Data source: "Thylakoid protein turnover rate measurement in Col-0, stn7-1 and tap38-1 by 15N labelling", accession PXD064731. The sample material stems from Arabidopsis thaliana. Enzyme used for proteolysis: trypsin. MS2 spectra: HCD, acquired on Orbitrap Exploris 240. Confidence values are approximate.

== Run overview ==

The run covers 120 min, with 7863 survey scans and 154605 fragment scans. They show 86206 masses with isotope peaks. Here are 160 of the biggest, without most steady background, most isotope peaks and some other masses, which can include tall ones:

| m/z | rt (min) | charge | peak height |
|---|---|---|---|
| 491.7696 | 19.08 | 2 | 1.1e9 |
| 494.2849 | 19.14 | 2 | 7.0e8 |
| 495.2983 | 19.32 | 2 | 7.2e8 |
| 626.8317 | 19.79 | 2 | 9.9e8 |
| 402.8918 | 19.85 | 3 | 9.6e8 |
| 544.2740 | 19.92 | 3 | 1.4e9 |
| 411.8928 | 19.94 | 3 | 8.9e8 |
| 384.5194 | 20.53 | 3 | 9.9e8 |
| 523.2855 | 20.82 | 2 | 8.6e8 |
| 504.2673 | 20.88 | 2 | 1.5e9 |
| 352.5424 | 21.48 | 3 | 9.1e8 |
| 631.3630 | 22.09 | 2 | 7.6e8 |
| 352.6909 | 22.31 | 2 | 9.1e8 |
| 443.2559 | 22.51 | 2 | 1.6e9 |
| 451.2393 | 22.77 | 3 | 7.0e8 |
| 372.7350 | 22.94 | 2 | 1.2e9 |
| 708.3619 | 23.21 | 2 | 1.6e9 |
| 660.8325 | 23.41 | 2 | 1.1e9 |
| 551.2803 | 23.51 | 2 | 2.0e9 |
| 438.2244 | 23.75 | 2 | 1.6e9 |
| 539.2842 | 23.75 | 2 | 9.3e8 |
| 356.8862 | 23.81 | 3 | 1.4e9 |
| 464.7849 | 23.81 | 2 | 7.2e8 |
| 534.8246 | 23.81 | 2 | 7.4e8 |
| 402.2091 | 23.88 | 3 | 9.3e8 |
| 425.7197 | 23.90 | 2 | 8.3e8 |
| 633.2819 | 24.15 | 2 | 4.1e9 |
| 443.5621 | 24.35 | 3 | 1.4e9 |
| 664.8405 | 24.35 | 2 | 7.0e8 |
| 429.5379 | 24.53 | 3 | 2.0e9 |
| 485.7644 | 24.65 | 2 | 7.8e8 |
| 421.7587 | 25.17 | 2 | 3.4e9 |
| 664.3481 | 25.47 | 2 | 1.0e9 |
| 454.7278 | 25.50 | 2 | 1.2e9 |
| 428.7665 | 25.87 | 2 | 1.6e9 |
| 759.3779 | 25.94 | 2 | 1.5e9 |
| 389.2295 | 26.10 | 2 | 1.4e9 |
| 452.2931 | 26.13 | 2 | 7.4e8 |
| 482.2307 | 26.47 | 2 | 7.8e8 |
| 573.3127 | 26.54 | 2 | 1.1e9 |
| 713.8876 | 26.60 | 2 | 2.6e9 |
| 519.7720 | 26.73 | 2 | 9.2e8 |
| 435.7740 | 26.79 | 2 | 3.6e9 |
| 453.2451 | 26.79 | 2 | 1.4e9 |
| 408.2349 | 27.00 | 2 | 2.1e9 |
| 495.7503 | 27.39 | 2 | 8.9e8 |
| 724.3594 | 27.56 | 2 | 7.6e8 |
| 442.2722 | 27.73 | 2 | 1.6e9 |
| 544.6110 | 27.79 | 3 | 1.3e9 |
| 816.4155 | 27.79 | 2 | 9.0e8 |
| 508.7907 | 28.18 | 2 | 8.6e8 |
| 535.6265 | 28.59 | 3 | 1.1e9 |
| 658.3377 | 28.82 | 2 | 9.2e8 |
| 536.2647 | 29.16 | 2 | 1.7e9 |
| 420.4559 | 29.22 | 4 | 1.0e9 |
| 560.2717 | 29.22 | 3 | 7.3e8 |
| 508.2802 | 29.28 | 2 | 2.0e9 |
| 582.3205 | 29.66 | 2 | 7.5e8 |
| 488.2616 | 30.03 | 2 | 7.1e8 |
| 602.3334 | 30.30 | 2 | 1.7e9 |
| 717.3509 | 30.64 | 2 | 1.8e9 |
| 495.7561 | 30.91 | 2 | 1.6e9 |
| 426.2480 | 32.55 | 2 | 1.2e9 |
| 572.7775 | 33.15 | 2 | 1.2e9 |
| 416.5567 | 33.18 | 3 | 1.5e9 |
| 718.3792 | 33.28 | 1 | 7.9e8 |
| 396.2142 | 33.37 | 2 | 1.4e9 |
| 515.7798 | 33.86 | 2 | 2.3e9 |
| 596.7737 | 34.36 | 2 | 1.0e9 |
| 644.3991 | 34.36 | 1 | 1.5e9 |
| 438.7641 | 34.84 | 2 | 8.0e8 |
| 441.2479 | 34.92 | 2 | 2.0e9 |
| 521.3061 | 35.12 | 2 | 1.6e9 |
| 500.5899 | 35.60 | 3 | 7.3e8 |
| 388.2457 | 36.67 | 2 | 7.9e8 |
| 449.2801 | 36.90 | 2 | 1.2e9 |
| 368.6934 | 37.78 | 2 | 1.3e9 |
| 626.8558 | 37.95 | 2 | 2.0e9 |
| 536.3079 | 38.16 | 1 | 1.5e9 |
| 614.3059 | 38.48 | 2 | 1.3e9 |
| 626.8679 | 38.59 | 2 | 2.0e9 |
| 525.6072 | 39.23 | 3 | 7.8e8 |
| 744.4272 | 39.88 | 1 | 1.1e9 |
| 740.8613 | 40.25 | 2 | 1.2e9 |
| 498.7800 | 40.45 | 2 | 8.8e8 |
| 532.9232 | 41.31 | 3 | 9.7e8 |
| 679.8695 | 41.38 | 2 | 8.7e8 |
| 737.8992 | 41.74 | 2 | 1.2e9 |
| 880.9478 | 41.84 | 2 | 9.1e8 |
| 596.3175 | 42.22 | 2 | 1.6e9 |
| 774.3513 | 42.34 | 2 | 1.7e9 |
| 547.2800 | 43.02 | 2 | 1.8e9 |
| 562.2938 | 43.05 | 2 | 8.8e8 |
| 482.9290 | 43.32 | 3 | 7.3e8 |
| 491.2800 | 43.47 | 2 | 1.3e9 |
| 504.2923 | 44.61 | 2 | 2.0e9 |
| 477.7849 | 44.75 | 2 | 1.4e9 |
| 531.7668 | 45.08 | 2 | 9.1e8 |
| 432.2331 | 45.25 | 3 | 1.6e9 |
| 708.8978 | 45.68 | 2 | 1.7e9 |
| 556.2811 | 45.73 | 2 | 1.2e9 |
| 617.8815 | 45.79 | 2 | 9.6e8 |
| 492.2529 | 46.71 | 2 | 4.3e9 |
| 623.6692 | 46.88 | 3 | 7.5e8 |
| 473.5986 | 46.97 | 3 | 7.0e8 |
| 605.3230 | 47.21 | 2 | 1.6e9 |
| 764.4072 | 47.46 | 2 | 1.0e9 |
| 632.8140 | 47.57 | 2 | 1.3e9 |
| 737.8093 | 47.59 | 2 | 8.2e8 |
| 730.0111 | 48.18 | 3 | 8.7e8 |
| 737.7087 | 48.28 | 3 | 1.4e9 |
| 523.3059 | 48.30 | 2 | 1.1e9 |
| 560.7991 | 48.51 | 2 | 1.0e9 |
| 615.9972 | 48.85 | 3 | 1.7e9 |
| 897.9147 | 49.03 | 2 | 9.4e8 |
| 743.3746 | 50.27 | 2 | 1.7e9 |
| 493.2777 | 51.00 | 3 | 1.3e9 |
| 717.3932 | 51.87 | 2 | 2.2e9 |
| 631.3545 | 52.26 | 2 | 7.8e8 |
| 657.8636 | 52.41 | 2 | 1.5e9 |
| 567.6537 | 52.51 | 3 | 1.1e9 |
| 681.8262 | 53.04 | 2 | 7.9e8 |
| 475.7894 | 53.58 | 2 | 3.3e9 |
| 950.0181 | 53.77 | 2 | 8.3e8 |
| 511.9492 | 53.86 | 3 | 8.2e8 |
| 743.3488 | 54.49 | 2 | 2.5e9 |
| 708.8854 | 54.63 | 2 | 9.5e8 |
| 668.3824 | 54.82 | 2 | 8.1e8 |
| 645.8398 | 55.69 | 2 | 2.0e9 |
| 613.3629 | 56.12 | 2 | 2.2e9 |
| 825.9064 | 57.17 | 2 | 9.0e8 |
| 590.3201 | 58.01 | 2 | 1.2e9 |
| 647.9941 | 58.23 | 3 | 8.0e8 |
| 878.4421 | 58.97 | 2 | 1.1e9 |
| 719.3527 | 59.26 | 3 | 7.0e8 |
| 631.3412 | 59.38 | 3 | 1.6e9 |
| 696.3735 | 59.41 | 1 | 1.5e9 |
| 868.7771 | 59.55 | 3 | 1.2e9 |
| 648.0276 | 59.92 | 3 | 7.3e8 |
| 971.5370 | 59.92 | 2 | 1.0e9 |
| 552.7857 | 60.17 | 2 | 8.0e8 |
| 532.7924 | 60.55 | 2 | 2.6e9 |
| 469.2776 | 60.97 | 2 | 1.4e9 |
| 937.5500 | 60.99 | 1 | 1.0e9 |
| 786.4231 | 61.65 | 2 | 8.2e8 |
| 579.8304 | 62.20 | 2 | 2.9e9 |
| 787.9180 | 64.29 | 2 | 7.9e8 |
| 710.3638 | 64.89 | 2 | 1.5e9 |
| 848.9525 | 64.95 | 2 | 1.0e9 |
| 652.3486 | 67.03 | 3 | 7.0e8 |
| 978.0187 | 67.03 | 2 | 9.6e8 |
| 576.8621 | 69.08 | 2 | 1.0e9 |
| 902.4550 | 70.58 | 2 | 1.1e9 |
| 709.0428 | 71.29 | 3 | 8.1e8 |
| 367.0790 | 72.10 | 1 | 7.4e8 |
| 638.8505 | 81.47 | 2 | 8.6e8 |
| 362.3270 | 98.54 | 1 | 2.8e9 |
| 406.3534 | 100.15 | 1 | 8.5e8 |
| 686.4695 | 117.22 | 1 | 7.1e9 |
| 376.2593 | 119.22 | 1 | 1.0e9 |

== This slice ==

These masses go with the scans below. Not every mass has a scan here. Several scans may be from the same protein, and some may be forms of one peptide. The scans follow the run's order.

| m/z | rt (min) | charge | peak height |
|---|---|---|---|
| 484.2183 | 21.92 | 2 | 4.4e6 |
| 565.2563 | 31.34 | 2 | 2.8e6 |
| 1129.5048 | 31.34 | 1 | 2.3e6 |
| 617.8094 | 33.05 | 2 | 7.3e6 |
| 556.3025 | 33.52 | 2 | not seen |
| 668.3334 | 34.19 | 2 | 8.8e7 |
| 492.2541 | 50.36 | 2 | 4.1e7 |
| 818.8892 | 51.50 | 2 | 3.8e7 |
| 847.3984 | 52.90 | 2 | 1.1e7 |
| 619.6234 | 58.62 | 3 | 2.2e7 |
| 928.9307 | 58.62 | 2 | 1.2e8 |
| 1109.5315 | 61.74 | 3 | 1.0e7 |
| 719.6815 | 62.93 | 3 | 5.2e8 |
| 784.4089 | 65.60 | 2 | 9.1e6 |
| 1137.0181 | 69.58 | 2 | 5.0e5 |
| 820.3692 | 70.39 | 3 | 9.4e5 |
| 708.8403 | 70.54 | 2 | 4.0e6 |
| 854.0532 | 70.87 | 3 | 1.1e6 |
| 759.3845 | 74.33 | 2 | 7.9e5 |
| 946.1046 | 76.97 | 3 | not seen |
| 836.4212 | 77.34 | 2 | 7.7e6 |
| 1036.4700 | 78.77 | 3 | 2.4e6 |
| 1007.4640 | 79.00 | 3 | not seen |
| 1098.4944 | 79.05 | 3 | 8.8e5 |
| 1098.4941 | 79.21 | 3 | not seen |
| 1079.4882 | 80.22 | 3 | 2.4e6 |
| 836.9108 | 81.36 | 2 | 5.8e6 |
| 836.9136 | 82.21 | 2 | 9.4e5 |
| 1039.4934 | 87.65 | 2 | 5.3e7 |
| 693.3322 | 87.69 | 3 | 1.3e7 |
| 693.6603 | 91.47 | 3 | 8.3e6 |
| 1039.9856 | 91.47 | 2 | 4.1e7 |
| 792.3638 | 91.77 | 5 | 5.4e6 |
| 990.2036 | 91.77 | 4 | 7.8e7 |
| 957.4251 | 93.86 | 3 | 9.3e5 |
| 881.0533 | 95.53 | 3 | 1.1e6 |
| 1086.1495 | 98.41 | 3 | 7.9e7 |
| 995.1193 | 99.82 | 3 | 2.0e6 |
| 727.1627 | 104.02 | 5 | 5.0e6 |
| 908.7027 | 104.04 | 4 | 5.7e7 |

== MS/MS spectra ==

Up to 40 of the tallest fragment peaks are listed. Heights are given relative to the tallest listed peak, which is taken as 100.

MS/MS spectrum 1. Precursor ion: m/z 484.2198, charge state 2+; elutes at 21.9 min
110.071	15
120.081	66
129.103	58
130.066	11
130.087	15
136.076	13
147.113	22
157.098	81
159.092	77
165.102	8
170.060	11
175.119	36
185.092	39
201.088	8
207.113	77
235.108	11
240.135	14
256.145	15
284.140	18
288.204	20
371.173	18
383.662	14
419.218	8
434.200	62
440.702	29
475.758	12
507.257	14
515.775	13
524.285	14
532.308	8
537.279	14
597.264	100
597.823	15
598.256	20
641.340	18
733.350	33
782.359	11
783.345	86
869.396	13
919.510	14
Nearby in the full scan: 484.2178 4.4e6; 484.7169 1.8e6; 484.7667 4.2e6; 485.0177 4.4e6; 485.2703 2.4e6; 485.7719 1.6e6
Interpretation: SPWYGSDR
Match confidence: 99%
Marked peaks:
136.076  Imm-Y
157.098  a2
159.092  Imm-W
175.119  y1
185.092  b2
256.145  int. PW-28
284.140  int. PW
371.173  b3
383.662  y6-17^2
434.200  y4
440.702  y7^2
597.264  y5
783.345  y6

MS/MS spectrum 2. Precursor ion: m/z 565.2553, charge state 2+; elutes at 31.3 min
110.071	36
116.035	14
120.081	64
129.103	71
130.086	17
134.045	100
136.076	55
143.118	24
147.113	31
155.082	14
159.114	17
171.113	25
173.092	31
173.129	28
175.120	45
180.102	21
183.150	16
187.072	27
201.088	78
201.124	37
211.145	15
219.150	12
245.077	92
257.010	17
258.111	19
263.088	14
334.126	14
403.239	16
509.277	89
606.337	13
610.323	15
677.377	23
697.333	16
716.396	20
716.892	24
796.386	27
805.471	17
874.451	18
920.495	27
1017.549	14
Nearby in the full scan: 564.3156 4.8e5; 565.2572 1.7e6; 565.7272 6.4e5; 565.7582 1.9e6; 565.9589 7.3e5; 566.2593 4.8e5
Interpretation: VAGDGPLGEAED
Match confidence: 90%
Marked peaks:
116.035  y1-18
134.045  y1
143.118  a2
171.113  b2
245.077  y2-18
258.111  int. GEA
263.088  y2
334.126  y3
610.323  b7
796.386  b9

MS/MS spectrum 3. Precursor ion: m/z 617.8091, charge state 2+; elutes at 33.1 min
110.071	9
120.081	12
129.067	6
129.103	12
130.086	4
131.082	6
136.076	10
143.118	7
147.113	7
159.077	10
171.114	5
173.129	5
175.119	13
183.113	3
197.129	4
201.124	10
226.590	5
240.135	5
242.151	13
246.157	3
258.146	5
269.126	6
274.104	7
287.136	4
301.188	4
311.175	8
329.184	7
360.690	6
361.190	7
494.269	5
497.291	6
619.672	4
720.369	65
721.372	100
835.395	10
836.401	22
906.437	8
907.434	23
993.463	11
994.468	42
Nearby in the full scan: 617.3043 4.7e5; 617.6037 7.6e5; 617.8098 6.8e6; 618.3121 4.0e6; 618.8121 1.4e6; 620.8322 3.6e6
Interpretation: AGLSADPETFAR
Match confidence: 99%
Marked peaks:
120.081  Imm-F
129.067  b2
175.119  y1
240.135  int. GLS-18
242.151  b3
246.157  y2
258.146  int. GLS
274.104  int. SAD
301.188  a4
311.175  b4-18
329.184  b4
360.690  y6^2
494.269  y4
720.369  y6
835.395  y7
906.437  y8
993.463  y9

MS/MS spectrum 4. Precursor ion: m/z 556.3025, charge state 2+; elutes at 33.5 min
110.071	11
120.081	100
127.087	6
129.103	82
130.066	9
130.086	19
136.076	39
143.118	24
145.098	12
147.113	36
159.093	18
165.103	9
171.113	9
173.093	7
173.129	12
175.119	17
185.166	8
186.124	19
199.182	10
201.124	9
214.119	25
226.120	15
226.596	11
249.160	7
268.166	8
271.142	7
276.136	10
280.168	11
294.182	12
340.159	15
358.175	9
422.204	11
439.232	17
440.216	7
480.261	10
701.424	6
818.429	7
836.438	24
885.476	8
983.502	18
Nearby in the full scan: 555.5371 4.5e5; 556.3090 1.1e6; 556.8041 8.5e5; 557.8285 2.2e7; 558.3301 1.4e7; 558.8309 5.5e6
Interpretation: KFGEAVWFK
Match confidence: 99%
Marked peaks:
120.081  Imm-F
129.103  y1-18
130.086  y1-17
147.113  y1
159.093  Imm-W
294.182  y2
480.261  y3
818.429  b7
836.438  y7
983.502  y8

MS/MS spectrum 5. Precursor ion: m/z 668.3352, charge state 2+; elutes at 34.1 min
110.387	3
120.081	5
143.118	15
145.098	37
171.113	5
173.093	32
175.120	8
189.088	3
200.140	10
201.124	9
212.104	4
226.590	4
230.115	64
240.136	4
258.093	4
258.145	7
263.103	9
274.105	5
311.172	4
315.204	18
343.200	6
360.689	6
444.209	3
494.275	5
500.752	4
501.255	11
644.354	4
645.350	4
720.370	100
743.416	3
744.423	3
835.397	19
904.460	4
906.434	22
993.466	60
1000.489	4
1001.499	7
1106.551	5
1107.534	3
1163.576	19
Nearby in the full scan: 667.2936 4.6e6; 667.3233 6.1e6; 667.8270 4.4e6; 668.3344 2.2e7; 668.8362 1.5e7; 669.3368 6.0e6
Against scan 3, this peptide measures about 101.05 Da heavier. Recurring here: that scan's y1, y4, y6, y6^2, y7, y8 and y9. Moved by the same mass: that scan's b2 to 230.115 (b3 here), b3 to 343.200 (b4 here).
Interpretation: TAGLSADPETFAR
Match confidence: 99%
Marked peaks:
120.081  Imm-F
143.118  int. GL-28
145.098  a2
171.113  int. GL
173.093  b2
175.120  y1
201.124  int. LS
212.104  b3-18
230.115  b3
240.136  int. GLS-18
258.145  int. GLS
274.105  int. SAD
315.204  a4
343.200  b4
360.689  y6^2
494.275  y4
720.370  y6
835.397  y7
906.434  y8
993.466  y9
1106.551  y10
1163.576  y11

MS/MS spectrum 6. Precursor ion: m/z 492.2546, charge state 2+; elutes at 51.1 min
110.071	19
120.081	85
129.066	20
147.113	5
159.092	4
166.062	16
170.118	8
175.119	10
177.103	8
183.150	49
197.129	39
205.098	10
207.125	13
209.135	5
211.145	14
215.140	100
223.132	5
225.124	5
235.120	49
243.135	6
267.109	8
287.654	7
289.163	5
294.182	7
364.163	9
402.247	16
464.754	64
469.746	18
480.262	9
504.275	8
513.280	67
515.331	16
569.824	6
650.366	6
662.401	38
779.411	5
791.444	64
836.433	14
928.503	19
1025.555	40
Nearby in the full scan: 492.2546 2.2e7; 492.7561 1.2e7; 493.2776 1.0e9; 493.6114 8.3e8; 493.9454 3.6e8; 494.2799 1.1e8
Relative to scan 4, this peptide measures about 128.10 Da lighter. The peaks in common include that scan's y1, y2, y3 and y7.
Interpretation: FGEAVWFK
Match confidence: 99%
Marked peaks:
120.081  Imm-F
147.113  y1
159.092  Imm-W
177.103  a2
205.098  b2
294.182  y2
480.262  y3
650.366  y5
779.411  y6
836.433  y7

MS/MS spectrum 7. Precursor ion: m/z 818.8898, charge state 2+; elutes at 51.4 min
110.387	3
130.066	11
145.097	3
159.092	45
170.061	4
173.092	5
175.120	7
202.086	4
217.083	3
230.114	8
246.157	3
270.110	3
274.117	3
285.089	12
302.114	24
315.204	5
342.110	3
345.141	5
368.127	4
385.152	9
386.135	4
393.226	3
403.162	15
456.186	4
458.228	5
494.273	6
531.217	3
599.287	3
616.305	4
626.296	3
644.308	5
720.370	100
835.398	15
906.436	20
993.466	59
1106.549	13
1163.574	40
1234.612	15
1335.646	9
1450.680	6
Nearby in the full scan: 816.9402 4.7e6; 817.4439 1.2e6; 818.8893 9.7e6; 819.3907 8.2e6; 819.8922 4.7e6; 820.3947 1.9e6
Against scan 5, this peptide measures about 301.11 Da heavier. Recurring here: scan 5's y1, y4, y6, y7, y8, y9, y10 and y11. Moved by the same mass: that scan's b3 to 531.217 (b5 here), b4 to 644.308 (b6 here).
Interpretation: WDTAGLSADPETFAR
Match confidence: 99%
Marked peaks:
145.097  int. TA-28
159.092  Imm-W
173.092  int. TA
175.120  y1
217.083  int. DT
230.114  int. TAG
246.157  y2
274.117  a2
302.114  b2
345.141  int. DTAG
385.152  b3-18
393.226  y3
403.162  b3
456.186  b4-18
494.273  y4
531.217  b5
626.296  b6-18
644.308  b6
720.370  y6
835.398  y7
906.436  y8
993.466  y9
1106.549  y10
1163.574  y11
1234.612  y12
1335.646  y13
1450.680  y14

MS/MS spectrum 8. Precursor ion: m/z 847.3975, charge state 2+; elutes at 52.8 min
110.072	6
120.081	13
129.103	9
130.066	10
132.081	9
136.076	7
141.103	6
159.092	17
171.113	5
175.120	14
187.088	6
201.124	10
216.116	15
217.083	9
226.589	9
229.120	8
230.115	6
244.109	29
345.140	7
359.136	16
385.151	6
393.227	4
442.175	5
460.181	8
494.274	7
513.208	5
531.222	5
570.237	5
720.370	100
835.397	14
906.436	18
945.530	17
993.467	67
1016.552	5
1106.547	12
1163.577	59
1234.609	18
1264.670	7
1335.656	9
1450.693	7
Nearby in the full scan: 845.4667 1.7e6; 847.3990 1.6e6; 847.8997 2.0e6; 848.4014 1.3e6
Compared with scan 7, the neutral mass is about 57.02 Da heavier. The peaks in common include scan 7's y7, y8, y9, y10, y11, y12, y13 and y14. Shifted by that mass: scan 7's b2 to 359.136 (b3 here), b3 to 460.181 (b4 here).
Interpretation: GWDTAGLSADPETFAR
Match confidence: 99%
Marked peaks:
120.081  Imm-F
159.092  Imm-W
171.113  int. GL
175.120  y1
201.124  int. LS
216.116  a2
217.083  int. DT
230.115  int. TAG
244.109  b2
345.140  int. DTAG
359.136  b3
393.227  y3
442.175  b4-18
460.181  b4
494.274  y4
513.208  b5-18
531.222  b5
570.237  b6-18
720.370  y6
835.397  y7
906.436  y8
993.467  y9
1106.547  y10
1163.577  y11
1234.609  y12
1335.656  y13
1450.693  y14

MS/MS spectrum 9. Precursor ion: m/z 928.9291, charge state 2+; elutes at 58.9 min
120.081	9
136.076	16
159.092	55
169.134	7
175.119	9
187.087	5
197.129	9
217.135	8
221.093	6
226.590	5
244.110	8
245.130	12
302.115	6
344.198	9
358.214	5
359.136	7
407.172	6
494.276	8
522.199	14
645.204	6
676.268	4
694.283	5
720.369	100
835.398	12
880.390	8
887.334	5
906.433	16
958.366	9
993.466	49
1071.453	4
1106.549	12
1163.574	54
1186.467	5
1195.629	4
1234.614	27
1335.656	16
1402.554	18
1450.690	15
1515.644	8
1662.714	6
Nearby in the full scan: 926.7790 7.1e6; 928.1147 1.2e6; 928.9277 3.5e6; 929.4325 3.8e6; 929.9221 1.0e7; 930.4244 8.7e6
Against scan 8, this peptide measures about 163.06 Da heavier. The peaks in common include scan 8's y7, y8, y9, y10, y11, y12, y13 and y14. Shifted by that mass: scan 8's b2 to 407.172 (b3 here), b3 to 522.199 (b4 here), b5 to 694.283 (b6 here).
Interpretation: YGWDTAGLSADPETFAR
Match confidence: 99%
Marked peaks:
120.081  Imm-F
136.076  Imm-Y
159.092  Imm-W
175.119  y1
221.093  b2
244.110  int. GW
302.115  int. WD
359.136  int. GWD
407.172  b3
494.276  y4
522.199  b4
676.268  b6-18
694.283  b6
720.369  y6
835.398  y7
906.433  y8
993.466  y9
1106.549  y10
1163.574  y11
1234.614  y12
1335.656  y13
1450.690  y14

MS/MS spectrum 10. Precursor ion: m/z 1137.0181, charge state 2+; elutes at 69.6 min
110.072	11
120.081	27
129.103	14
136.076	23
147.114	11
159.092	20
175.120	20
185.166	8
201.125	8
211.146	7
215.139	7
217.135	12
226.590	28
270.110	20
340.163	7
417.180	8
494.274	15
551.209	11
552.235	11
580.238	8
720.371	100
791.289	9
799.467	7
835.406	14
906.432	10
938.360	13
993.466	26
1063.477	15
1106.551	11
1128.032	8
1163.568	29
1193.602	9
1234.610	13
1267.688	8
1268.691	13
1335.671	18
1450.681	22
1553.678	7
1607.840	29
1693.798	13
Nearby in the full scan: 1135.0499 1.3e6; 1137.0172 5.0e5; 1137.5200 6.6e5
Against scan 9, the neutral mass is about 416.18 Da heavier. Recurring here: that scan's y7, y8, y9, y10, y11, y12, y13 and y14. Shifted by that mass: that scan's b4 to 938.360 (b8 here).
Interpretation: FPGDYGWDTAGLSADPETFAR
Match confidence: 99%
Marked peaks:
120.081  Imm-F
136.076  Imm-Y
159.092  Imm-W
175.120  y1
201.125  int. LS
217.135  a2
270.110  int. PGD
417.180  b4
494.274  y4
580.238  b5
720.371  y6
835.406  y7
906.432  y8
938.360  b8
993.466  y9
1063.477  y20^2
1106.551  y10
1163.568  y11
1234.610  y12
1335.671  y13
1450.681  y14
1553.678  b15
1693.798  y16

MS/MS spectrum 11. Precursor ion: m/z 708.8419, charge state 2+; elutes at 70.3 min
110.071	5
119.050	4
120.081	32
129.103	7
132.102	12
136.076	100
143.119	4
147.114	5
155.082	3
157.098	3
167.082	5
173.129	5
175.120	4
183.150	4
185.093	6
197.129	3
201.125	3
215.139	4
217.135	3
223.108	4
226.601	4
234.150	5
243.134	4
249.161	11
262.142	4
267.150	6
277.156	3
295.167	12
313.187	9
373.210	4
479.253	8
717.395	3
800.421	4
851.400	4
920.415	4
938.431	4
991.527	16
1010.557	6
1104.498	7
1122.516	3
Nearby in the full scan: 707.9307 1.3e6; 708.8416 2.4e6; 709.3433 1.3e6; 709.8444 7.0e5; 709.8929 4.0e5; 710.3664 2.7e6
Interpretation: YLGPFSGESPSYL
Match confidence: 80%
Marked peaks:
120.081  Imm-F
132.102  y1
136.076  Imm-Y
155.082  int. GP
157.098  int. SP-28
167.082  int. SP-18
185.093  int. SP
249.161  a2
277.156  b2
295.167  y2
479.253  y4
851.400  b8
920.415  b9-18
938.431  b9
1104.498  b11-18
1122.516  b11

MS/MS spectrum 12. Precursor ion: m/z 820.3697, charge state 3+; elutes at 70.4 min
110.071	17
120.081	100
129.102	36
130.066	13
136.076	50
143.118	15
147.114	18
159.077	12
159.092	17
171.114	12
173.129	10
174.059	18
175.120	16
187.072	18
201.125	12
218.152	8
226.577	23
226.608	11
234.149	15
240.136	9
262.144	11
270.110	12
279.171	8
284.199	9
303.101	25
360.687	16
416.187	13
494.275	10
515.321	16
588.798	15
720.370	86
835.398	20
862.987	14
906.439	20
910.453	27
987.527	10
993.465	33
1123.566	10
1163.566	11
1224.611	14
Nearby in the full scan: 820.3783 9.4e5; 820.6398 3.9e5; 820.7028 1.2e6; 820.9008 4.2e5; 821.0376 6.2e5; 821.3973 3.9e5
Against scan 10, the neutral mass is about 186.07 Da heavier. Recurring here: that scan's y1, y4, y6, y7, y8, y9 and y11.
Interpretation: GEFPGDYGWDTAGLSADPETFAR
Match confidence: 90%
Marked peaks:
120.081  Imm-F
136.076  Imm-Y
143.118  int. GL-28
159.077  a2
159.092  Imm-W
171.114  int. GL
173.129  int. LS-28
175.120  y1
187.072  b2
201.125  int. LS
270.110  int. PGD
360.687  y6^2
494.275  y4
720.370  y6
835.398  y7
906.439  y8
993.465  y9
1163.566  y11

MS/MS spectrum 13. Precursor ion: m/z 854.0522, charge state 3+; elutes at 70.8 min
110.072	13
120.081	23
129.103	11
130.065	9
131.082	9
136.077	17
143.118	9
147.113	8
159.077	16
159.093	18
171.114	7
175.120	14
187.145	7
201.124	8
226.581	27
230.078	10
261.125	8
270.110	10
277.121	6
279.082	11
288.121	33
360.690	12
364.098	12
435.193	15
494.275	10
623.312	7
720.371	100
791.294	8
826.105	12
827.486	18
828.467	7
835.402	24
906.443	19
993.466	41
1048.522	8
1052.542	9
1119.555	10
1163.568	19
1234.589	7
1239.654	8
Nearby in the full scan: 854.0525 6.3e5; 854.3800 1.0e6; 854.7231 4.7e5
Relative to scan 12, the neutral mass is about 101.05 Da heavier. The peaks in common include that scan's y1, y4, y6, y6^2, y7, y8, y9 and y11. Moved by the same mass: that scan's b2 to 288.121 (b3 here).
Interpretation: TGEFPGDYGWDTAGLSADPETFAR
Match confidence: 99%
Marked peaks:
120.081  Imm-F
131.082  a2
136.077  Imm-Y
143.118  int. GL-28
159.077  b2
159.093  Imm-W
171.114  int. GL
175.120  y1
201.124  int. LS
270.110  b3-18
277.121  int. EF
288.121  b3
360.690  y6^2
435.193  b4
494.275  y4
623.312  y5
720.371  y6
835.402  y7
906.443  y8
993.466  y9
1163.568  y11

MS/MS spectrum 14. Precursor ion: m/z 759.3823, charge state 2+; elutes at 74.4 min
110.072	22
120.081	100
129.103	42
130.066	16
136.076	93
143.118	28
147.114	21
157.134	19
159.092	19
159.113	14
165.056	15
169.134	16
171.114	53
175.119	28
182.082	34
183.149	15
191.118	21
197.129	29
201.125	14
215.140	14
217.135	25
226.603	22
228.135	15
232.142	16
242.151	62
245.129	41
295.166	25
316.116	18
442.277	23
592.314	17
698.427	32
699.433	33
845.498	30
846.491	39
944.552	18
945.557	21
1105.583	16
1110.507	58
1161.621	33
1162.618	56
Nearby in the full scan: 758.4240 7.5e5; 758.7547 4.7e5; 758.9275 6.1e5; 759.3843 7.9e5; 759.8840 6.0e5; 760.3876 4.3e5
Interpretation: VAGNGPLGEAEDLLY
Match confidence: 80%
Marked peaks:
136.076  Imm-Y
143.118  a2
171.114  b2
182.082  y1
228.135  b3
295.166  y2
316.116  int. AED
592.314  b7-17
1110.507  b12

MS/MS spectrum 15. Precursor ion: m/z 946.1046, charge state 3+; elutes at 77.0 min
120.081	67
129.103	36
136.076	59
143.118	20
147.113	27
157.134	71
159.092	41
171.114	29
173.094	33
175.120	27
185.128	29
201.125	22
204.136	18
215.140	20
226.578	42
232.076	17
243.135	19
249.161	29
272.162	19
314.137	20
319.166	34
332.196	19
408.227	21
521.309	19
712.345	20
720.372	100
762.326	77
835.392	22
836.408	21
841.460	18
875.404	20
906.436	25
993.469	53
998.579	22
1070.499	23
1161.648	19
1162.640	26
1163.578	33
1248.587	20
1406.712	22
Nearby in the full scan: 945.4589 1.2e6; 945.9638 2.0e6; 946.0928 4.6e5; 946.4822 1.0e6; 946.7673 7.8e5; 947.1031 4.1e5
Compared with scan 13, the neutral mass is about 276.16 Da heavier. Shared peaks include scan 13's y1, y6, y7, y8, y9 and y11.
Interpretation: YLTGEFPGDYGWDTAGLSADPETFAR
Match confidence: 60%
Marked peaks:
120.081  Imm-F
136.076  Imm-Y
159.092  Imm-W
175.120  y1
249.161  a2
272.162  int. LTG
720.372  y6
835.392  y7
906.436  y8
993.469  y9
1163.578  y11

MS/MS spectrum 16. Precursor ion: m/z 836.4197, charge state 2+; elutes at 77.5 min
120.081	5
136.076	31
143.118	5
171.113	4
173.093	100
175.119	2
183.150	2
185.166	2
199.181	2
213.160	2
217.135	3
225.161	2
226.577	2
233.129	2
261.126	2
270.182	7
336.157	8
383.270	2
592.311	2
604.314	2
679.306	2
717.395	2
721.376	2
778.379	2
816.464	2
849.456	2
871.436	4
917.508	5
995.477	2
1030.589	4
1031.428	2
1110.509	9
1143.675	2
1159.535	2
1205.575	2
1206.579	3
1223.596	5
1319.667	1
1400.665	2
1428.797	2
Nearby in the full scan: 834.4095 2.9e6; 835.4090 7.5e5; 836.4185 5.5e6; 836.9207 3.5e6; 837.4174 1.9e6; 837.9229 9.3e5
Interpretation: VAGNGPLGEAEDLLYPG
Match confidence: 90%
Marked peaks:
136.076  Imm-Y
143.118  a2
171.113  b2
173.093  y2
233.129  int. YP-28
261.126  int. YP
336.157  y3
592.311  b7-17
778.379  b9-17
995.477  b11
1110.509  b12
1205.575  b13-18
1223.596  b13

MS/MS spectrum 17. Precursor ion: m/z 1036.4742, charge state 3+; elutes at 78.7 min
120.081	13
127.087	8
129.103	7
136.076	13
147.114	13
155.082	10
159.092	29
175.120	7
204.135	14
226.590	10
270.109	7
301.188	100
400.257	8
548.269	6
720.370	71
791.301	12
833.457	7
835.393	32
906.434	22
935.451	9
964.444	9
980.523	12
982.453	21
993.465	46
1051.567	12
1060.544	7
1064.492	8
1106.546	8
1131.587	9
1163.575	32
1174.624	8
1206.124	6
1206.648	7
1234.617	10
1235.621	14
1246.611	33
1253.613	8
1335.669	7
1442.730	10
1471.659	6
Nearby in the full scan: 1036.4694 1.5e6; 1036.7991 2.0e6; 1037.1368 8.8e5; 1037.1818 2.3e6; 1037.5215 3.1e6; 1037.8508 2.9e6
Against scan 13, this peptide measures about 547.27 Da heavier. Recurring here: that scan's y1, y6, y8, y9 and y11. Moved by the same mass: scan 13's b3 to 835.393 (b8 here), b4 to 982.453 (b9 here).
Interpretation: SPSYLTGEFPGDYGWDTAGLSADPETFAR
Match confidence: 90%
Marked peaks:
120.081  Imm-F
127.087  int. PG-28
136.076  Imm-Y
155.082  int. PG
159.092  Imm-W
175.120  y1
270.109  int. PGD
548.269  b5
720.370  y6
835.393  b8
906.434  y8
964.444  b9-18
982.453  b9
993.465  y9
1106.546  y10
1163.575  y11
1234.617  y12
1235.621  y12 13C
1335.669  y13
1471.659  b14

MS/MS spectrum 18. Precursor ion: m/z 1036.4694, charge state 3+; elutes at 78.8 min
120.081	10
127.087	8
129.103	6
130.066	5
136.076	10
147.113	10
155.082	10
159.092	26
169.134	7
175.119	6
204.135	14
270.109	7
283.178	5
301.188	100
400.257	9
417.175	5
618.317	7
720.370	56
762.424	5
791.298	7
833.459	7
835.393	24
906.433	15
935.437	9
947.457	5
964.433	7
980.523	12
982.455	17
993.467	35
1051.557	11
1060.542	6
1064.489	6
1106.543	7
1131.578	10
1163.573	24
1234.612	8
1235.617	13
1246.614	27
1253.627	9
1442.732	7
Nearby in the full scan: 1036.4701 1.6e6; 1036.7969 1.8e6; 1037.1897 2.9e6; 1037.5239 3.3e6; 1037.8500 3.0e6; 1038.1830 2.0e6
The same precursor as scan 17 and at about the same time. Shared peaks include that scan's b9, y1, y6, y8, y9, y10, y11 and y12.
Interpretation: SPSYLTGEFPGDYGWDTAGLSADPETFAR
Match confidence: 90%
Marked peaks:
120.081  Imm-F
127.087  int. PG-28
136.076  Imm-Y
155.082  int. PG
159.092  Imm-W
175.119  y1
270.109  int. PGD
417.175  b4-18
720.370  y6
835.393  b8
906.433  y8
982.455  b9
993.467  y9
1106.543  y10
1163.573  y11
1234.612  y12

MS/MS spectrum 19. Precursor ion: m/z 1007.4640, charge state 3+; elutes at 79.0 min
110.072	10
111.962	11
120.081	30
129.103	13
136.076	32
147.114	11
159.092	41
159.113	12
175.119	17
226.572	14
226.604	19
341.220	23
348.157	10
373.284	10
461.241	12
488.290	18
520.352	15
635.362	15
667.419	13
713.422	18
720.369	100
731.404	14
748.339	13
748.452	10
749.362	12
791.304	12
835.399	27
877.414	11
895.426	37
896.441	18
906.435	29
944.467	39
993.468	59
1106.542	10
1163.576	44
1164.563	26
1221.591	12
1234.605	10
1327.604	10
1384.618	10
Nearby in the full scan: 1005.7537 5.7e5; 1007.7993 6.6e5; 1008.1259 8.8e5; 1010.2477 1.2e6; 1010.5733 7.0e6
Relative to scan 18, this peptide measures about 87.02 Da lighter. The peaks in common include scan 18's y1, y6, y8, y9, y10, y11 and y12. Shifted by that mass: that scan's b9 to 895.426 (b8 here).
Interpretation: PSYLTGEFPGDYGWDTAGLSADPETFAR
Match confidence: 99%
Marked peaks:
120.081  Imm-F
136.076  Imm-Y
159.092  Imm-W
175.119  y1
348.157  b3
461.241  b4
720.369  y6
835.399  y7
877.414  b8-18
895.426  b8
906.435  y8
993.468  y9
1106.542  y10
1163.576  y11
1234.605  y12
1327.604  b12
1384.618  b13

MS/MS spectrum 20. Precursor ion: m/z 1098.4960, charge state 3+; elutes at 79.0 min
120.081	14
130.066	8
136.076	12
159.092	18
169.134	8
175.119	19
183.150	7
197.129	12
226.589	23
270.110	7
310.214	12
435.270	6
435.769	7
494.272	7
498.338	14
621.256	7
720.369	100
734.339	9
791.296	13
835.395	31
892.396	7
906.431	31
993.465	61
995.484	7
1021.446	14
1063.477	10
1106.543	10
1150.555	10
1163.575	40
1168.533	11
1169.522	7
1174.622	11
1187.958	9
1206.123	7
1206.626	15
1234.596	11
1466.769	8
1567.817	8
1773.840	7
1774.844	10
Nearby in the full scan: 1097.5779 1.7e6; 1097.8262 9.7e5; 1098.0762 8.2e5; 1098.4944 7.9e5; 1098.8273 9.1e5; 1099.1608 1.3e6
Against scan 17, the neutral mass is about 186.07 Da heavier. Recurring here: that scan's y1, y6, y8, y9, y10, y11 and y12. Moved by the same mass: scan 17's b5 to 734.339 (b7 here), b8 to 1021.446 (b10 here), b9 to 1168.533 (b11 here).
Interpretation: GESPSYLTGEFPGDYGWDTAGLSADPETFAR
Match confidence: 90%
Marked peaks:
120.081  Imm-F
136.076  Imm-Y
159.092  Imm-W
175.119  y1
270.110  int. PGD
494.272  y4
621.256  b6
720.369  y6
734.339  b7
835.395  b8
892.396  b9
906.431  y8
993.465  y9
1021.446  b10
1063.477  y20^2
1106.543  y10
1163.575  y11
1168.533  b11
1234.596  y12

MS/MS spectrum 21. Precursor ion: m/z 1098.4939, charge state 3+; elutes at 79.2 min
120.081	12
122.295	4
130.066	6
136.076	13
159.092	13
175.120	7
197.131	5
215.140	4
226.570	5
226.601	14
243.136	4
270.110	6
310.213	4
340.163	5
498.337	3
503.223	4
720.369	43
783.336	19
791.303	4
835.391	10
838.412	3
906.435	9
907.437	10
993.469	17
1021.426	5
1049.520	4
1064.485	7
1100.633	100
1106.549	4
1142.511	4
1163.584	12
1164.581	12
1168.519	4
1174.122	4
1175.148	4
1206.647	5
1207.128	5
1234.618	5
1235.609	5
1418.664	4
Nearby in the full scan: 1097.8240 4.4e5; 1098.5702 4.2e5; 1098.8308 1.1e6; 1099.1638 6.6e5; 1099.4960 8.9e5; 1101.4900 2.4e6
Same precursor as scan 20 and at about the same time. Recurring here: scan 20's b11, y1, y6, y8, y9, y10, y11 and y12.
Interpretation: GESPSYLTGEFPGDYGWDTAGLSADPETFAR
Match confidence: 90%
Marked peaks:
120.081  Imm-F
136.076  Imm-Y
159.092  Imm-W
175.120  y1
270.110  int. PGD
720.369  y6
835.391  b8
906.435  y8
907.437  y8 13C
993.469  y9
1106.549  y10
1163.584  y11
1164.581  y11 13C
1168.519  b11
1234.618  y12
1418.664  y26^2

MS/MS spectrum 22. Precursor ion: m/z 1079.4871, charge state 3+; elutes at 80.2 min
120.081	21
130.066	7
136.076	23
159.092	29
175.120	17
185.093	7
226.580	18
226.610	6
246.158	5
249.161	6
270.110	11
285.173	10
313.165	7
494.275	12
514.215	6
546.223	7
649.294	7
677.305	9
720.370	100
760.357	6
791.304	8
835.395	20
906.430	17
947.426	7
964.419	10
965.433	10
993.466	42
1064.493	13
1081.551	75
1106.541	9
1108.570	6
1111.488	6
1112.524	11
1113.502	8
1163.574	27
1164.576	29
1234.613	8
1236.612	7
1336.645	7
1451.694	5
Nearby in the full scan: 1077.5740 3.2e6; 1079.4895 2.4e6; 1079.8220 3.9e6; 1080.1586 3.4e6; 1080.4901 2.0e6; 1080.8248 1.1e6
Against scan 21, the neutral mass is about 57.02 Da lighter. Recurring here: scan 21's y1, y6, y8, y9, y10, y11 and y12. Moved by the same mass: that scan's b11 to 1111.488 (b10 here).
Interpretation: ESPSYLTGEFPGDYGWDTAGLSADPETFAR
Match confidence: 90%
Marked peaks:
120.081  Imm-F
136.076  Imm-Y
159.092  Imm-W
175.120  y1
185.093  int. SP
246.158  y2
270.110  int. PGD
494.275  y4
546.223  b5-18
720.370  y6
760.357  b7-18
835.395  b8
906.430  y8
964.419  b9
993.466  y9
1106.541  y10
1111.488  b10
1163.574  y11
1164.576  y11 13C
1234.613  y12

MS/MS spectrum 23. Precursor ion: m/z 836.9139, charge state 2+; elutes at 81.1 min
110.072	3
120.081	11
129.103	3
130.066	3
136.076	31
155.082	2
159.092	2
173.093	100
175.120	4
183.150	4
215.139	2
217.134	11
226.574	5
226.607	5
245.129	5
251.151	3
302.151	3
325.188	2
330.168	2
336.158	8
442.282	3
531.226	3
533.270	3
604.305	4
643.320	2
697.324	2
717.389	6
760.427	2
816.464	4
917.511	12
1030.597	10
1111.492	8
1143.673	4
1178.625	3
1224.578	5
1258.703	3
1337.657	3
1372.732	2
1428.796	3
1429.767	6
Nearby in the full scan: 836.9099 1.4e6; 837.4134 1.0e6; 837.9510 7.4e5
Interpretation: VAGDGPLGEAEDLLYPG
Match confidence: 80%
Marked peaks:
136.076  Imm-Y
155.082  y2-18
173.093  y2
325.188  int. GPLG
336.158  y3
1111.492  b12
1224.578  b13
1337.657  b14

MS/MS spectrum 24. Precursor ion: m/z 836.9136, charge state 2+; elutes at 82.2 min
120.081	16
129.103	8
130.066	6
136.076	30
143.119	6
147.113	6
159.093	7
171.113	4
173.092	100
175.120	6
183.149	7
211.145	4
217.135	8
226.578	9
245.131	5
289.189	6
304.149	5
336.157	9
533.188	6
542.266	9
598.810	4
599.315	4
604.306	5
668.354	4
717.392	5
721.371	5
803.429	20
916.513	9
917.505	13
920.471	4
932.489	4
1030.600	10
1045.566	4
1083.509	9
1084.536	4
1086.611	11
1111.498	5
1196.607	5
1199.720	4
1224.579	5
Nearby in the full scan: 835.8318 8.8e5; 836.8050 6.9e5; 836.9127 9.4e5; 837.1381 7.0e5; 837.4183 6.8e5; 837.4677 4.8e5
Interpretation: VAGDGPLGEAEDLLYPG
Match confidence: 85%
Marked peaks:
136.076  Imm-Y
143.119  a2
171.113  b2
173.092  y2
183.149  int. PL-28
211.145  int. PL
336.157  y3
1111.498  b12
1224.579  b13

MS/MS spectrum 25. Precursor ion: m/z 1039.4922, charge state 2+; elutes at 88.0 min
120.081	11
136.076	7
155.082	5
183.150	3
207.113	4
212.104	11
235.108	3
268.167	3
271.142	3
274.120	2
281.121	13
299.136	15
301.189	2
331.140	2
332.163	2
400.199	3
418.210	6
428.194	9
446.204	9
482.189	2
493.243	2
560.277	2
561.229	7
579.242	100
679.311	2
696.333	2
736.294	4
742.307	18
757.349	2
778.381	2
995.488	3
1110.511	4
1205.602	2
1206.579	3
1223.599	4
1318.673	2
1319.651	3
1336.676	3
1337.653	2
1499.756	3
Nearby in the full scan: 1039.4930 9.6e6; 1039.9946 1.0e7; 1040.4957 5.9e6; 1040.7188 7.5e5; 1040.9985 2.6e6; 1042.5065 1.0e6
Relative to scan 16, the neutral mass is about 406.14 Da heavier. The peaks in common include that scan's b11, b12 and b13. Moved by the same mass: that scan's y2 to 579.242 (y6 here), y3 to 742.307 (y7 here).
Interpretation: VAGNGPLGEAEDLLYPGGSFD
Match confidence: 90%
Marked peaks:
120.081  Imm-F
136.076  Imm-Y
155.082  int. GP
207.113  int. SF-28
212.104  int. PGG
235.108  int. SF
268.167  int. GPL
299.136  int. PGGS
446.204  int. PGGSF
482.189  y5
561.229  y6-18
579.242  y6
742.307  y7
778.381  b9-17
995.488  b11
1110.511  b12
1206.579  b13-17
1223.599  b13
1318.673  b14-18
1319.651  b14-17
1336.676  b14
1499.756  b15

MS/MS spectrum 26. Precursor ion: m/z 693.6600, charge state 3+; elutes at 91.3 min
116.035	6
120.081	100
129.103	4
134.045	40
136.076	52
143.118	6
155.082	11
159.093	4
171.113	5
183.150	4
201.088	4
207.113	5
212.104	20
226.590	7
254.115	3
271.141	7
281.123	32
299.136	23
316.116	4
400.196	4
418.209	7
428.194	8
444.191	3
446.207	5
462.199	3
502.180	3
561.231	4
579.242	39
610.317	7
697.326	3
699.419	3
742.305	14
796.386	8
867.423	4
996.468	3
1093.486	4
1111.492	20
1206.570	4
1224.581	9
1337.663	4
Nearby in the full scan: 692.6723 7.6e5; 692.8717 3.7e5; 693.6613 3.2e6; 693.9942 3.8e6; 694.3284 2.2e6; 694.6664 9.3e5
Against scan 24, the neutral mass is about 406.15 Da heavier. Recurring here: that scan's b2, b12 and b13. Shifted by that mass: that scan's y2 to 579.242 (y6 here), y3 to 742.305 (y7 here).
Interpretation: VAGDGPLGEAEDLLYPGGSFD
Match confidence: 99%
Marked peaks:
116.035  y1-18
120.081  Imm-F
134.045  y1
136.076  Imm-Y
143.118  a2
155.082  int. GP
171.113  b2
201.088  int. EA
212.104  int. PGG
299.136  int. PGGS
316.116  int. AED
446.207  int. PGGSF
561.231  y6-18
579.242  y6
610.317  b7
742.305  y7
796.386  b9
867.423  b10
996.468  b11
1093.486  b12-18
1111.492  b12
1206.570  b13-18
1224.581  b13
1337.663  b14

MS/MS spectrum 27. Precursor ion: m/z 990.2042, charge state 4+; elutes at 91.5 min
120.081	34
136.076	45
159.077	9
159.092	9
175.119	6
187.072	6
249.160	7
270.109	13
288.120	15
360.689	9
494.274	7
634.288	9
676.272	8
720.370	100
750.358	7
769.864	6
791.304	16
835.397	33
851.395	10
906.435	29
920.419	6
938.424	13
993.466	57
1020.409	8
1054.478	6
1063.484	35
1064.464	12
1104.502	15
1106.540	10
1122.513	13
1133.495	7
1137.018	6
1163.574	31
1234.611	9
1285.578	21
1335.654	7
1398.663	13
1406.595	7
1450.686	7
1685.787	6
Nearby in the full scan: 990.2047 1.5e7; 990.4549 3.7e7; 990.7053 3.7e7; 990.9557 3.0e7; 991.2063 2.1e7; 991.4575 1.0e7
Compared with scan 20, the neutral mass is about 664.32 Da heavier. The peaks in common include that scan's y1, y4, y6, y8, y9, y11, y12 and y20^2. Shifted by that mass: scan 20's b6 to 1285.578 (b12 here), b7 to 1398.663 (b13 here), b10 to 1685.787 (b16 here).
Interpretation: YLGPFSGESPSYLTGEFPGDYGWDTAGLSADPETFAR
Match confidence: 99%
Marked peaks:
120.081  Imm-F
136.076  Imm-Y
159.077  int. TG
159.092  Imm-W
175.119  y1
187.072  int. GE
249.160  a2
270.109  int. PGD
288.120  int. TGE
360.689  y6^2
494.274  y4
676.272  int. PGDYGW
720.370  y6
835.397  y7
851.395  b8
906.435  y8
920.419  b9-18
938.424  b9
993.466  y9
1054.478  y20-18^2
1063.484  y20^2
1104.502  b11-18
1122.513  b11
1137.018  y21^2
1163.574  y11
1234.611  y12
1285.578  b12
1335.654  y13
1398.663  b13
1450.686  y14
1685.787  b16

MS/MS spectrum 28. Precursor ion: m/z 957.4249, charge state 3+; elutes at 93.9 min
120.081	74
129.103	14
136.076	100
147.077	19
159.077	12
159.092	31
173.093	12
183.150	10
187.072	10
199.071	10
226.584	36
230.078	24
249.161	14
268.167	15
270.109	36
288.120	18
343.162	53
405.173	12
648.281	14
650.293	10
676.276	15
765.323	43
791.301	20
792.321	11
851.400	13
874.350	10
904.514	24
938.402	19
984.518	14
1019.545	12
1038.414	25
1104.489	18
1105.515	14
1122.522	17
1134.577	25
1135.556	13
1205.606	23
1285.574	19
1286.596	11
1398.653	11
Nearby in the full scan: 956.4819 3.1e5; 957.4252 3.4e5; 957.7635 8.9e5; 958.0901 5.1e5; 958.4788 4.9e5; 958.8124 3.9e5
Relative to scan 27, the neutral mass is about 1087.53 Da lighter. The peaks in common include scan 27's b8, b11, b12 and b13. Moved by the same mass: scan 27's y12 to 147.077 (y2 here).
Interpretation: YLGPFSGESPSYLTGEFPGDYGWDTAG
Match confidence: 60%
Marked peaks:
120.081  Imm-F
136.076  Imm-Y
147.077  y2
159.092  Imm-W
249.161  a2
268.167  int. LGP
270.109  int. PGD
288.120  int. TGE
676.276  int. PGDYGW
851.400  b8
1038.414  y10
1104.489  b11-18
1122.522  b11
1285.574  b12
1398.653  b13

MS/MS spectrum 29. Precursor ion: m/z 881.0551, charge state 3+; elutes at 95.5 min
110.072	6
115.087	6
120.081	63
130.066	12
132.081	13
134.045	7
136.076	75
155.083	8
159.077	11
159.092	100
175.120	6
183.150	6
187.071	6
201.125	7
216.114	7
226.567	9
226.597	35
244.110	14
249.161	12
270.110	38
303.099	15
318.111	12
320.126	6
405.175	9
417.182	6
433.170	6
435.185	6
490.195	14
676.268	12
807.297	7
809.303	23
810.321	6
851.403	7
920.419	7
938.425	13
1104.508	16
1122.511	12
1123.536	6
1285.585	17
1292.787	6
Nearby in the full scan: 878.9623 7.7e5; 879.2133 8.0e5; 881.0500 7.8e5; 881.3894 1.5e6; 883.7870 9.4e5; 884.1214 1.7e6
Against scan 27, this peptide measures about 1316.64 Da lighter. The peaks in common include that scan's b8, b9, b11 and b12. Moved by the same mass: that scan's y14 to 134.045 (y1 here).
Interpretation: YLGPFSGESPSYLTGEFPGDYGWD
Match confidence: 90%
Marked peaks:
120.081  Imm-F
134.045  y1
136.076  Imm-Y
155.083  int. GP
159.077  int. TG
159.092  Imm-W
187.071  int. GE
216.114  int. GW-28
244.110  int. GW
249.161  a2
270.110  int. PGD
320.126  y2
433.170  int. PGDY
490.195  int. PGDYG
809.303  y7
851.403  b8
920.419  b9-18
938.425  b9
1104.508  b11-18
1122.511  b11
1285.585  b12

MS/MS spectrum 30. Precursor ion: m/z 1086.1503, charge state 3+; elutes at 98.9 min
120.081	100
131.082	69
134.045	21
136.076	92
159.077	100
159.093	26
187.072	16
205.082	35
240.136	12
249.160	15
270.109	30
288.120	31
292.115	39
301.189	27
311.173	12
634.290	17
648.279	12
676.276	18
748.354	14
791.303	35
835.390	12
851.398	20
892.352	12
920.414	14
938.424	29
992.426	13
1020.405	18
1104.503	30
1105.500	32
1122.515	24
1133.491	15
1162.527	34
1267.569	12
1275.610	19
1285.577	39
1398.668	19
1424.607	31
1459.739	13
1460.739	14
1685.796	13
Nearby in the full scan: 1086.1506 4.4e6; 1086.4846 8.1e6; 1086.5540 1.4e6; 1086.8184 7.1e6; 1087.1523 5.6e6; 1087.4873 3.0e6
Relative to scan 29, the neutral mass is about 615.29 Da heavier. Recurring here: that scan's b8, b9, b11, b12 and y1. Moved by the same mass: scan 29's y7 to 1424.607 (y14 here).
Interpretation: YLGPFSGESPSYLTGEFPGDYGWDTAGLSAD
Match confidence: 90%
Marked peaks:
120.081  Imm-F
131.082  int. TG-28
134.045  y1
136.076  Imm-Y
159.077  int. TG
159.093  Imm-W
187.072  y2-18
205.082  y2
249.160  a2
270.109  int. PGD
288.120  int. TGE
292.115  y3
676.276  int. PGDYGW
851.398  b8
920.414  b9-18
938.424  b9
1104.503  b11-18
1105.500  b11-18 13C
1122.515  b11
1267.569  b12-18
1285.577  b12
1398.668  b13
1424.607  y14

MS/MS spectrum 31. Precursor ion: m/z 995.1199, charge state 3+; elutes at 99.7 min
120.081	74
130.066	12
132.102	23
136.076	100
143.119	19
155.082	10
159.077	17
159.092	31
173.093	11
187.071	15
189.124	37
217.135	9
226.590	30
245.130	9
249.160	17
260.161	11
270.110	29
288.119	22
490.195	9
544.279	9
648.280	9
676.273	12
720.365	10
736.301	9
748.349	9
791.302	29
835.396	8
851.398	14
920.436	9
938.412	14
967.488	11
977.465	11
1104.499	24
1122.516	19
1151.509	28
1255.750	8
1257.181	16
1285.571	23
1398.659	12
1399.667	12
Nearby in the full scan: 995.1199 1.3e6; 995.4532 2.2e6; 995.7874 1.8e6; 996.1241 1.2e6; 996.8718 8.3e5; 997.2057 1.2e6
Compared with scan 30, this peptide measures about 273.09 Da lighter. Recurring here: scan 30's b8, b11, b12 and b13. Moved by the same mass: that scan's y14 to 1151.509 (y11 here).
Interpretation: YLGPFSGESPSYLTGEFPGDYGWDTAGL
Match confidence: 90%
Marked peaks:
120.081  Imm-F
132.102  y1
136.076  Imm-Y
155.082  int. GP
159.077  int. TG
159.092  Imm-W
173.093  int. TA
187.071  int. GE
189.124  y2
217.135  int. PF-28
245.130  int. PF
249.160  a2
260.161  y3
270.110  int. PGD
288.119  int. TGE
490.195  int. PGDYG
676.273  int. PGDYGW
851.398  b8
1104.499  b11-18
1122.516  b11
1151.509  y11
1285.571  b12
1398.659  b13
1399.667  b13 13C

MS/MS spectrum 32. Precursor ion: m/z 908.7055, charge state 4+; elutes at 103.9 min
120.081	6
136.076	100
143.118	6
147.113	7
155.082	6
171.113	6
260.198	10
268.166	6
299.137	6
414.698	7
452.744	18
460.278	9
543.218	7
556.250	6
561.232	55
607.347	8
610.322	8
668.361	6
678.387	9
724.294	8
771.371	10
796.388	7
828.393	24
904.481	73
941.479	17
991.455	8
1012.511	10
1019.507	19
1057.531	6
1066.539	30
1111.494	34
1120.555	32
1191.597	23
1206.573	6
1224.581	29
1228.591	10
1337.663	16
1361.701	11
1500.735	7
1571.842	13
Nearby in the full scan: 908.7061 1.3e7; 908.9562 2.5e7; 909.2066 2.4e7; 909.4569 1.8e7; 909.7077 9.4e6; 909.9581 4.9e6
Compared with scan 26, the neutral mass is about 1552.83 Da heavier. Recurring here: that scan's b2, b7, b9, b12, b13 and b14.
Interpretation: VAGDGPLGEAEDLLYPGGSFDPLGLATDPEAFAELK
Match confidence: 99%
Marked peaks:
120.081  Imm-F
136.076  Imm-Y
143.118  a2
147.113  y1
155.082  int. GP
171.113  b2
260.198  y2
268.166  int. GPL
299.137  int. PGGS
452.744  y8^2
460.278  y4
561.232  int. PGGSFD
607.347  y5
610.322  b7
678.387  y6
796.388  b9
904.481  y8
1019.507  y9
1057.531  y21-18^2
1066.539  y21^2
1111.494  b12
1120.555  y10
1191.597  y11
1206.573  b13-18
1224.581  b13
1337.663  b14
1361.701  y13
1500.735  b15
1571.842  y15

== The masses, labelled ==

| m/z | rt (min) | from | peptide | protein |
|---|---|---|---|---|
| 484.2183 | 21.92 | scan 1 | SPWYGSDR | LHCB1.1 (or a close relative) |
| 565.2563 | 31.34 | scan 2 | VAGDGPLGEAED | LHCB1.1 (or a close relative) |
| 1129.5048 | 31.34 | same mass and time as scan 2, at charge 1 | VAGDGPLGEAED | LHCB1.1 (or a close relative) |
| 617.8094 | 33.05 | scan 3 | AGLSADPETFAR | LHCB1.1 (or a close relative) |
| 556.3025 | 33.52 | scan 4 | KFGEAVWFK | LHCB1.1 (or a close relative) |
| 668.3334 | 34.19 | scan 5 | TAGLSADPETFAR | LHCB1.1 (or a close relative) |
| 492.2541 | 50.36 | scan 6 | FGEAVWFK | LHCB1.1 (or a close relative) |
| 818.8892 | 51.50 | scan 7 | WDTAGLSADPETFAR | LHCB1.1 (or a close relative) |
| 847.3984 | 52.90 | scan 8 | GWDTAGLSADPETFAR | LHCB1.1 (or a close relative) |
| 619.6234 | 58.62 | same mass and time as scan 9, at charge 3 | YGWDTAGLSADPETFAR | LHCB1.1 (or a close relative) |
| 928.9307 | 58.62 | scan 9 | YGWDTAGLSADPETFAR | LHCB1.1 (or a close relative) |
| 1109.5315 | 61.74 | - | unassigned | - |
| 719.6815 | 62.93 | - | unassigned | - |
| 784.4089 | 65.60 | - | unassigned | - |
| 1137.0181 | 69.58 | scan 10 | FPGDYGWDTAGLSADPETFAR | LHCB1.1 (or a close relative) |
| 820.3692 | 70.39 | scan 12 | GEFPGDYGWDTAGLSADPETFAR | LHCB1.1 (or a close relative) |
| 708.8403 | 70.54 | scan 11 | YLGPFSGESPSYL (uncertain) | LHCB1.1 (or a close relative), if the peptide is right |
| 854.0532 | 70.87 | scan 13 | TGEFPGDYGWDTAGLSADPETFAR | LHCB1.1 (or a close relative) |
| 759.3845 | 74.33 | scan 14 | VAGNGPLGEAEDLLY (uncertain) | LHCB1.1 (or a close relative), if the peptide is right |
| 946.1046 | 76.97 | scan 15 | YLTGEFPGDYGWDTAGLSADPETFAR (uncertain) | LHCB1.1 (or a close relative), if the peptide is right |
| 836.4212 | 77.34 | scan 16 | VAGNGPLGEAEDLLYPG | LHCB1.1 (or a close relative) |
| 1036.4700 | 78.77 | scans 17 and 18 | SPSYLTGEFPGDYGWDTAGLSADPETFAR | LHCB1.1 (or a close relative) |
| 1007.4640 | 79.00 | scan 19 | PSYLTGEFPGDYGWDTAGLSADPETFAR | LHCB1.1 (or a close relative) |
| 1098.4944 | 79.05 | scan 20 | GESPSYLTGEFPGDYGWDTAGLSADPETFAR | LHCB1.1 (or a close relative) |
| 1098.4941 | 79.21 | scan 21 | GESPSYLTGEFPGDYGWDTAGLSADPETFAR | LHCB1.1 (or a close relative) |
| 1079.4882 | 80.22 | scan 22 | ESPSYLTGEFPGDYGWDTAGLSADPETFAR | LHCB1.1 (or a close relative) |
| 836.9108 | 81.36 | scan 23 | VAGDGPLGEAEDLLYPG (uncertain) | LHCB1.1 (or a close relative), if the peptide is right |
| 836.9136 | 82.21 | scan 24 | VAGDGPLGEAEDLLYPG | LHCB1.1 (or a close relative) |
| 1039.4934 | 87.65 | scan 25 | VAGNGPLGEAEDLLYPGGSFD | LHCB1.1 (or a close relative) |
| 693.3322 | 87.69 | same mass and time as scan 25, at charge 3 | VAGNGPLGEAEDLLYPGGSFD | LHCB1.1 (or a close relative) |
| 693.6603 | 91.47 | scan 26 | VAGDGPLGEAEDLLYPGGSFD | LHCB1.1 (or a close relative) |
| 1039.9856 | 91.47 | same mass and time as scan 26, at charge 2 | VAGDGPLGEAEDLLYPGGSFD | LHCB1.1 (or a close relative) |
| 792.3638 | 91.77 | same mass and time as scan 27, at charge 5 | YLGPFSGESPSYLTGEFPGDYGWDTAGLSADPETFAR | LHCB1.1 (or a close relative) |
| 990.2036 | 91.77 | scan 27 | YLGPFSGESPSYLTGEFPGDYGWDTAGLSADPETFAR | LHCB1.1 (or a close relative) |
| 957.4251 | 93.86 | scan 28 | YLGPFSGESPSYLTGEFPGDYGWDTAG (uncertain) | LHCB1.1 (or a close relative), if the peptide is right |
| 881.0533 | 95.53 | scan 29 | YLGPFSGESPSYLTGEFPGDYGWD | LHCB1.1 (or a close relative) |
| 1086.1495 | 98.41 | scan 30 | YLGPFSGESPSYLTGEFPGDYGWDTAGLSAD | LHCB1.1 (or a close relative) |
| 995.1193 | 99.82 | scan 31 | YLGPFSGESPSYLTGEFPGDYGWDTAGL | LHCB1.1 (or a close relative) |
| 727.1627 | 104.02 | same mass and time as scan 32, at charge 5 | VAGDGPLGEAEDLLYPGGSFDPLGLATDPEAFAELK | LHCB1.1 (or a close relative) |
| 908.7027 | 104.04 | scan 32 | VAGDGPLGEAEDLLYPGGSFDPLGLATDPEAFAELK | LHCB1.1 (or a close relative) |

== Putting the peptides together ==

- Scans 1, 2, 3, 4, 5, 6, 7, 8, 9, 10, 12, 13, 16, 17, 18, 19, 20, 21, 22, 24, 25, 26, 27, 29, 30, 31 and 32: 25 peptides of Chlorophyll a-b binding protein 2, chloroplastic (LHCB1.1, P0CJ48). These scans cover residues 48-55, 58-94, 125-133 and 177-212 of its 267 residues. Each could also come from a close relative. Scans 11, 14, 15, 23 and 28 may belong here too.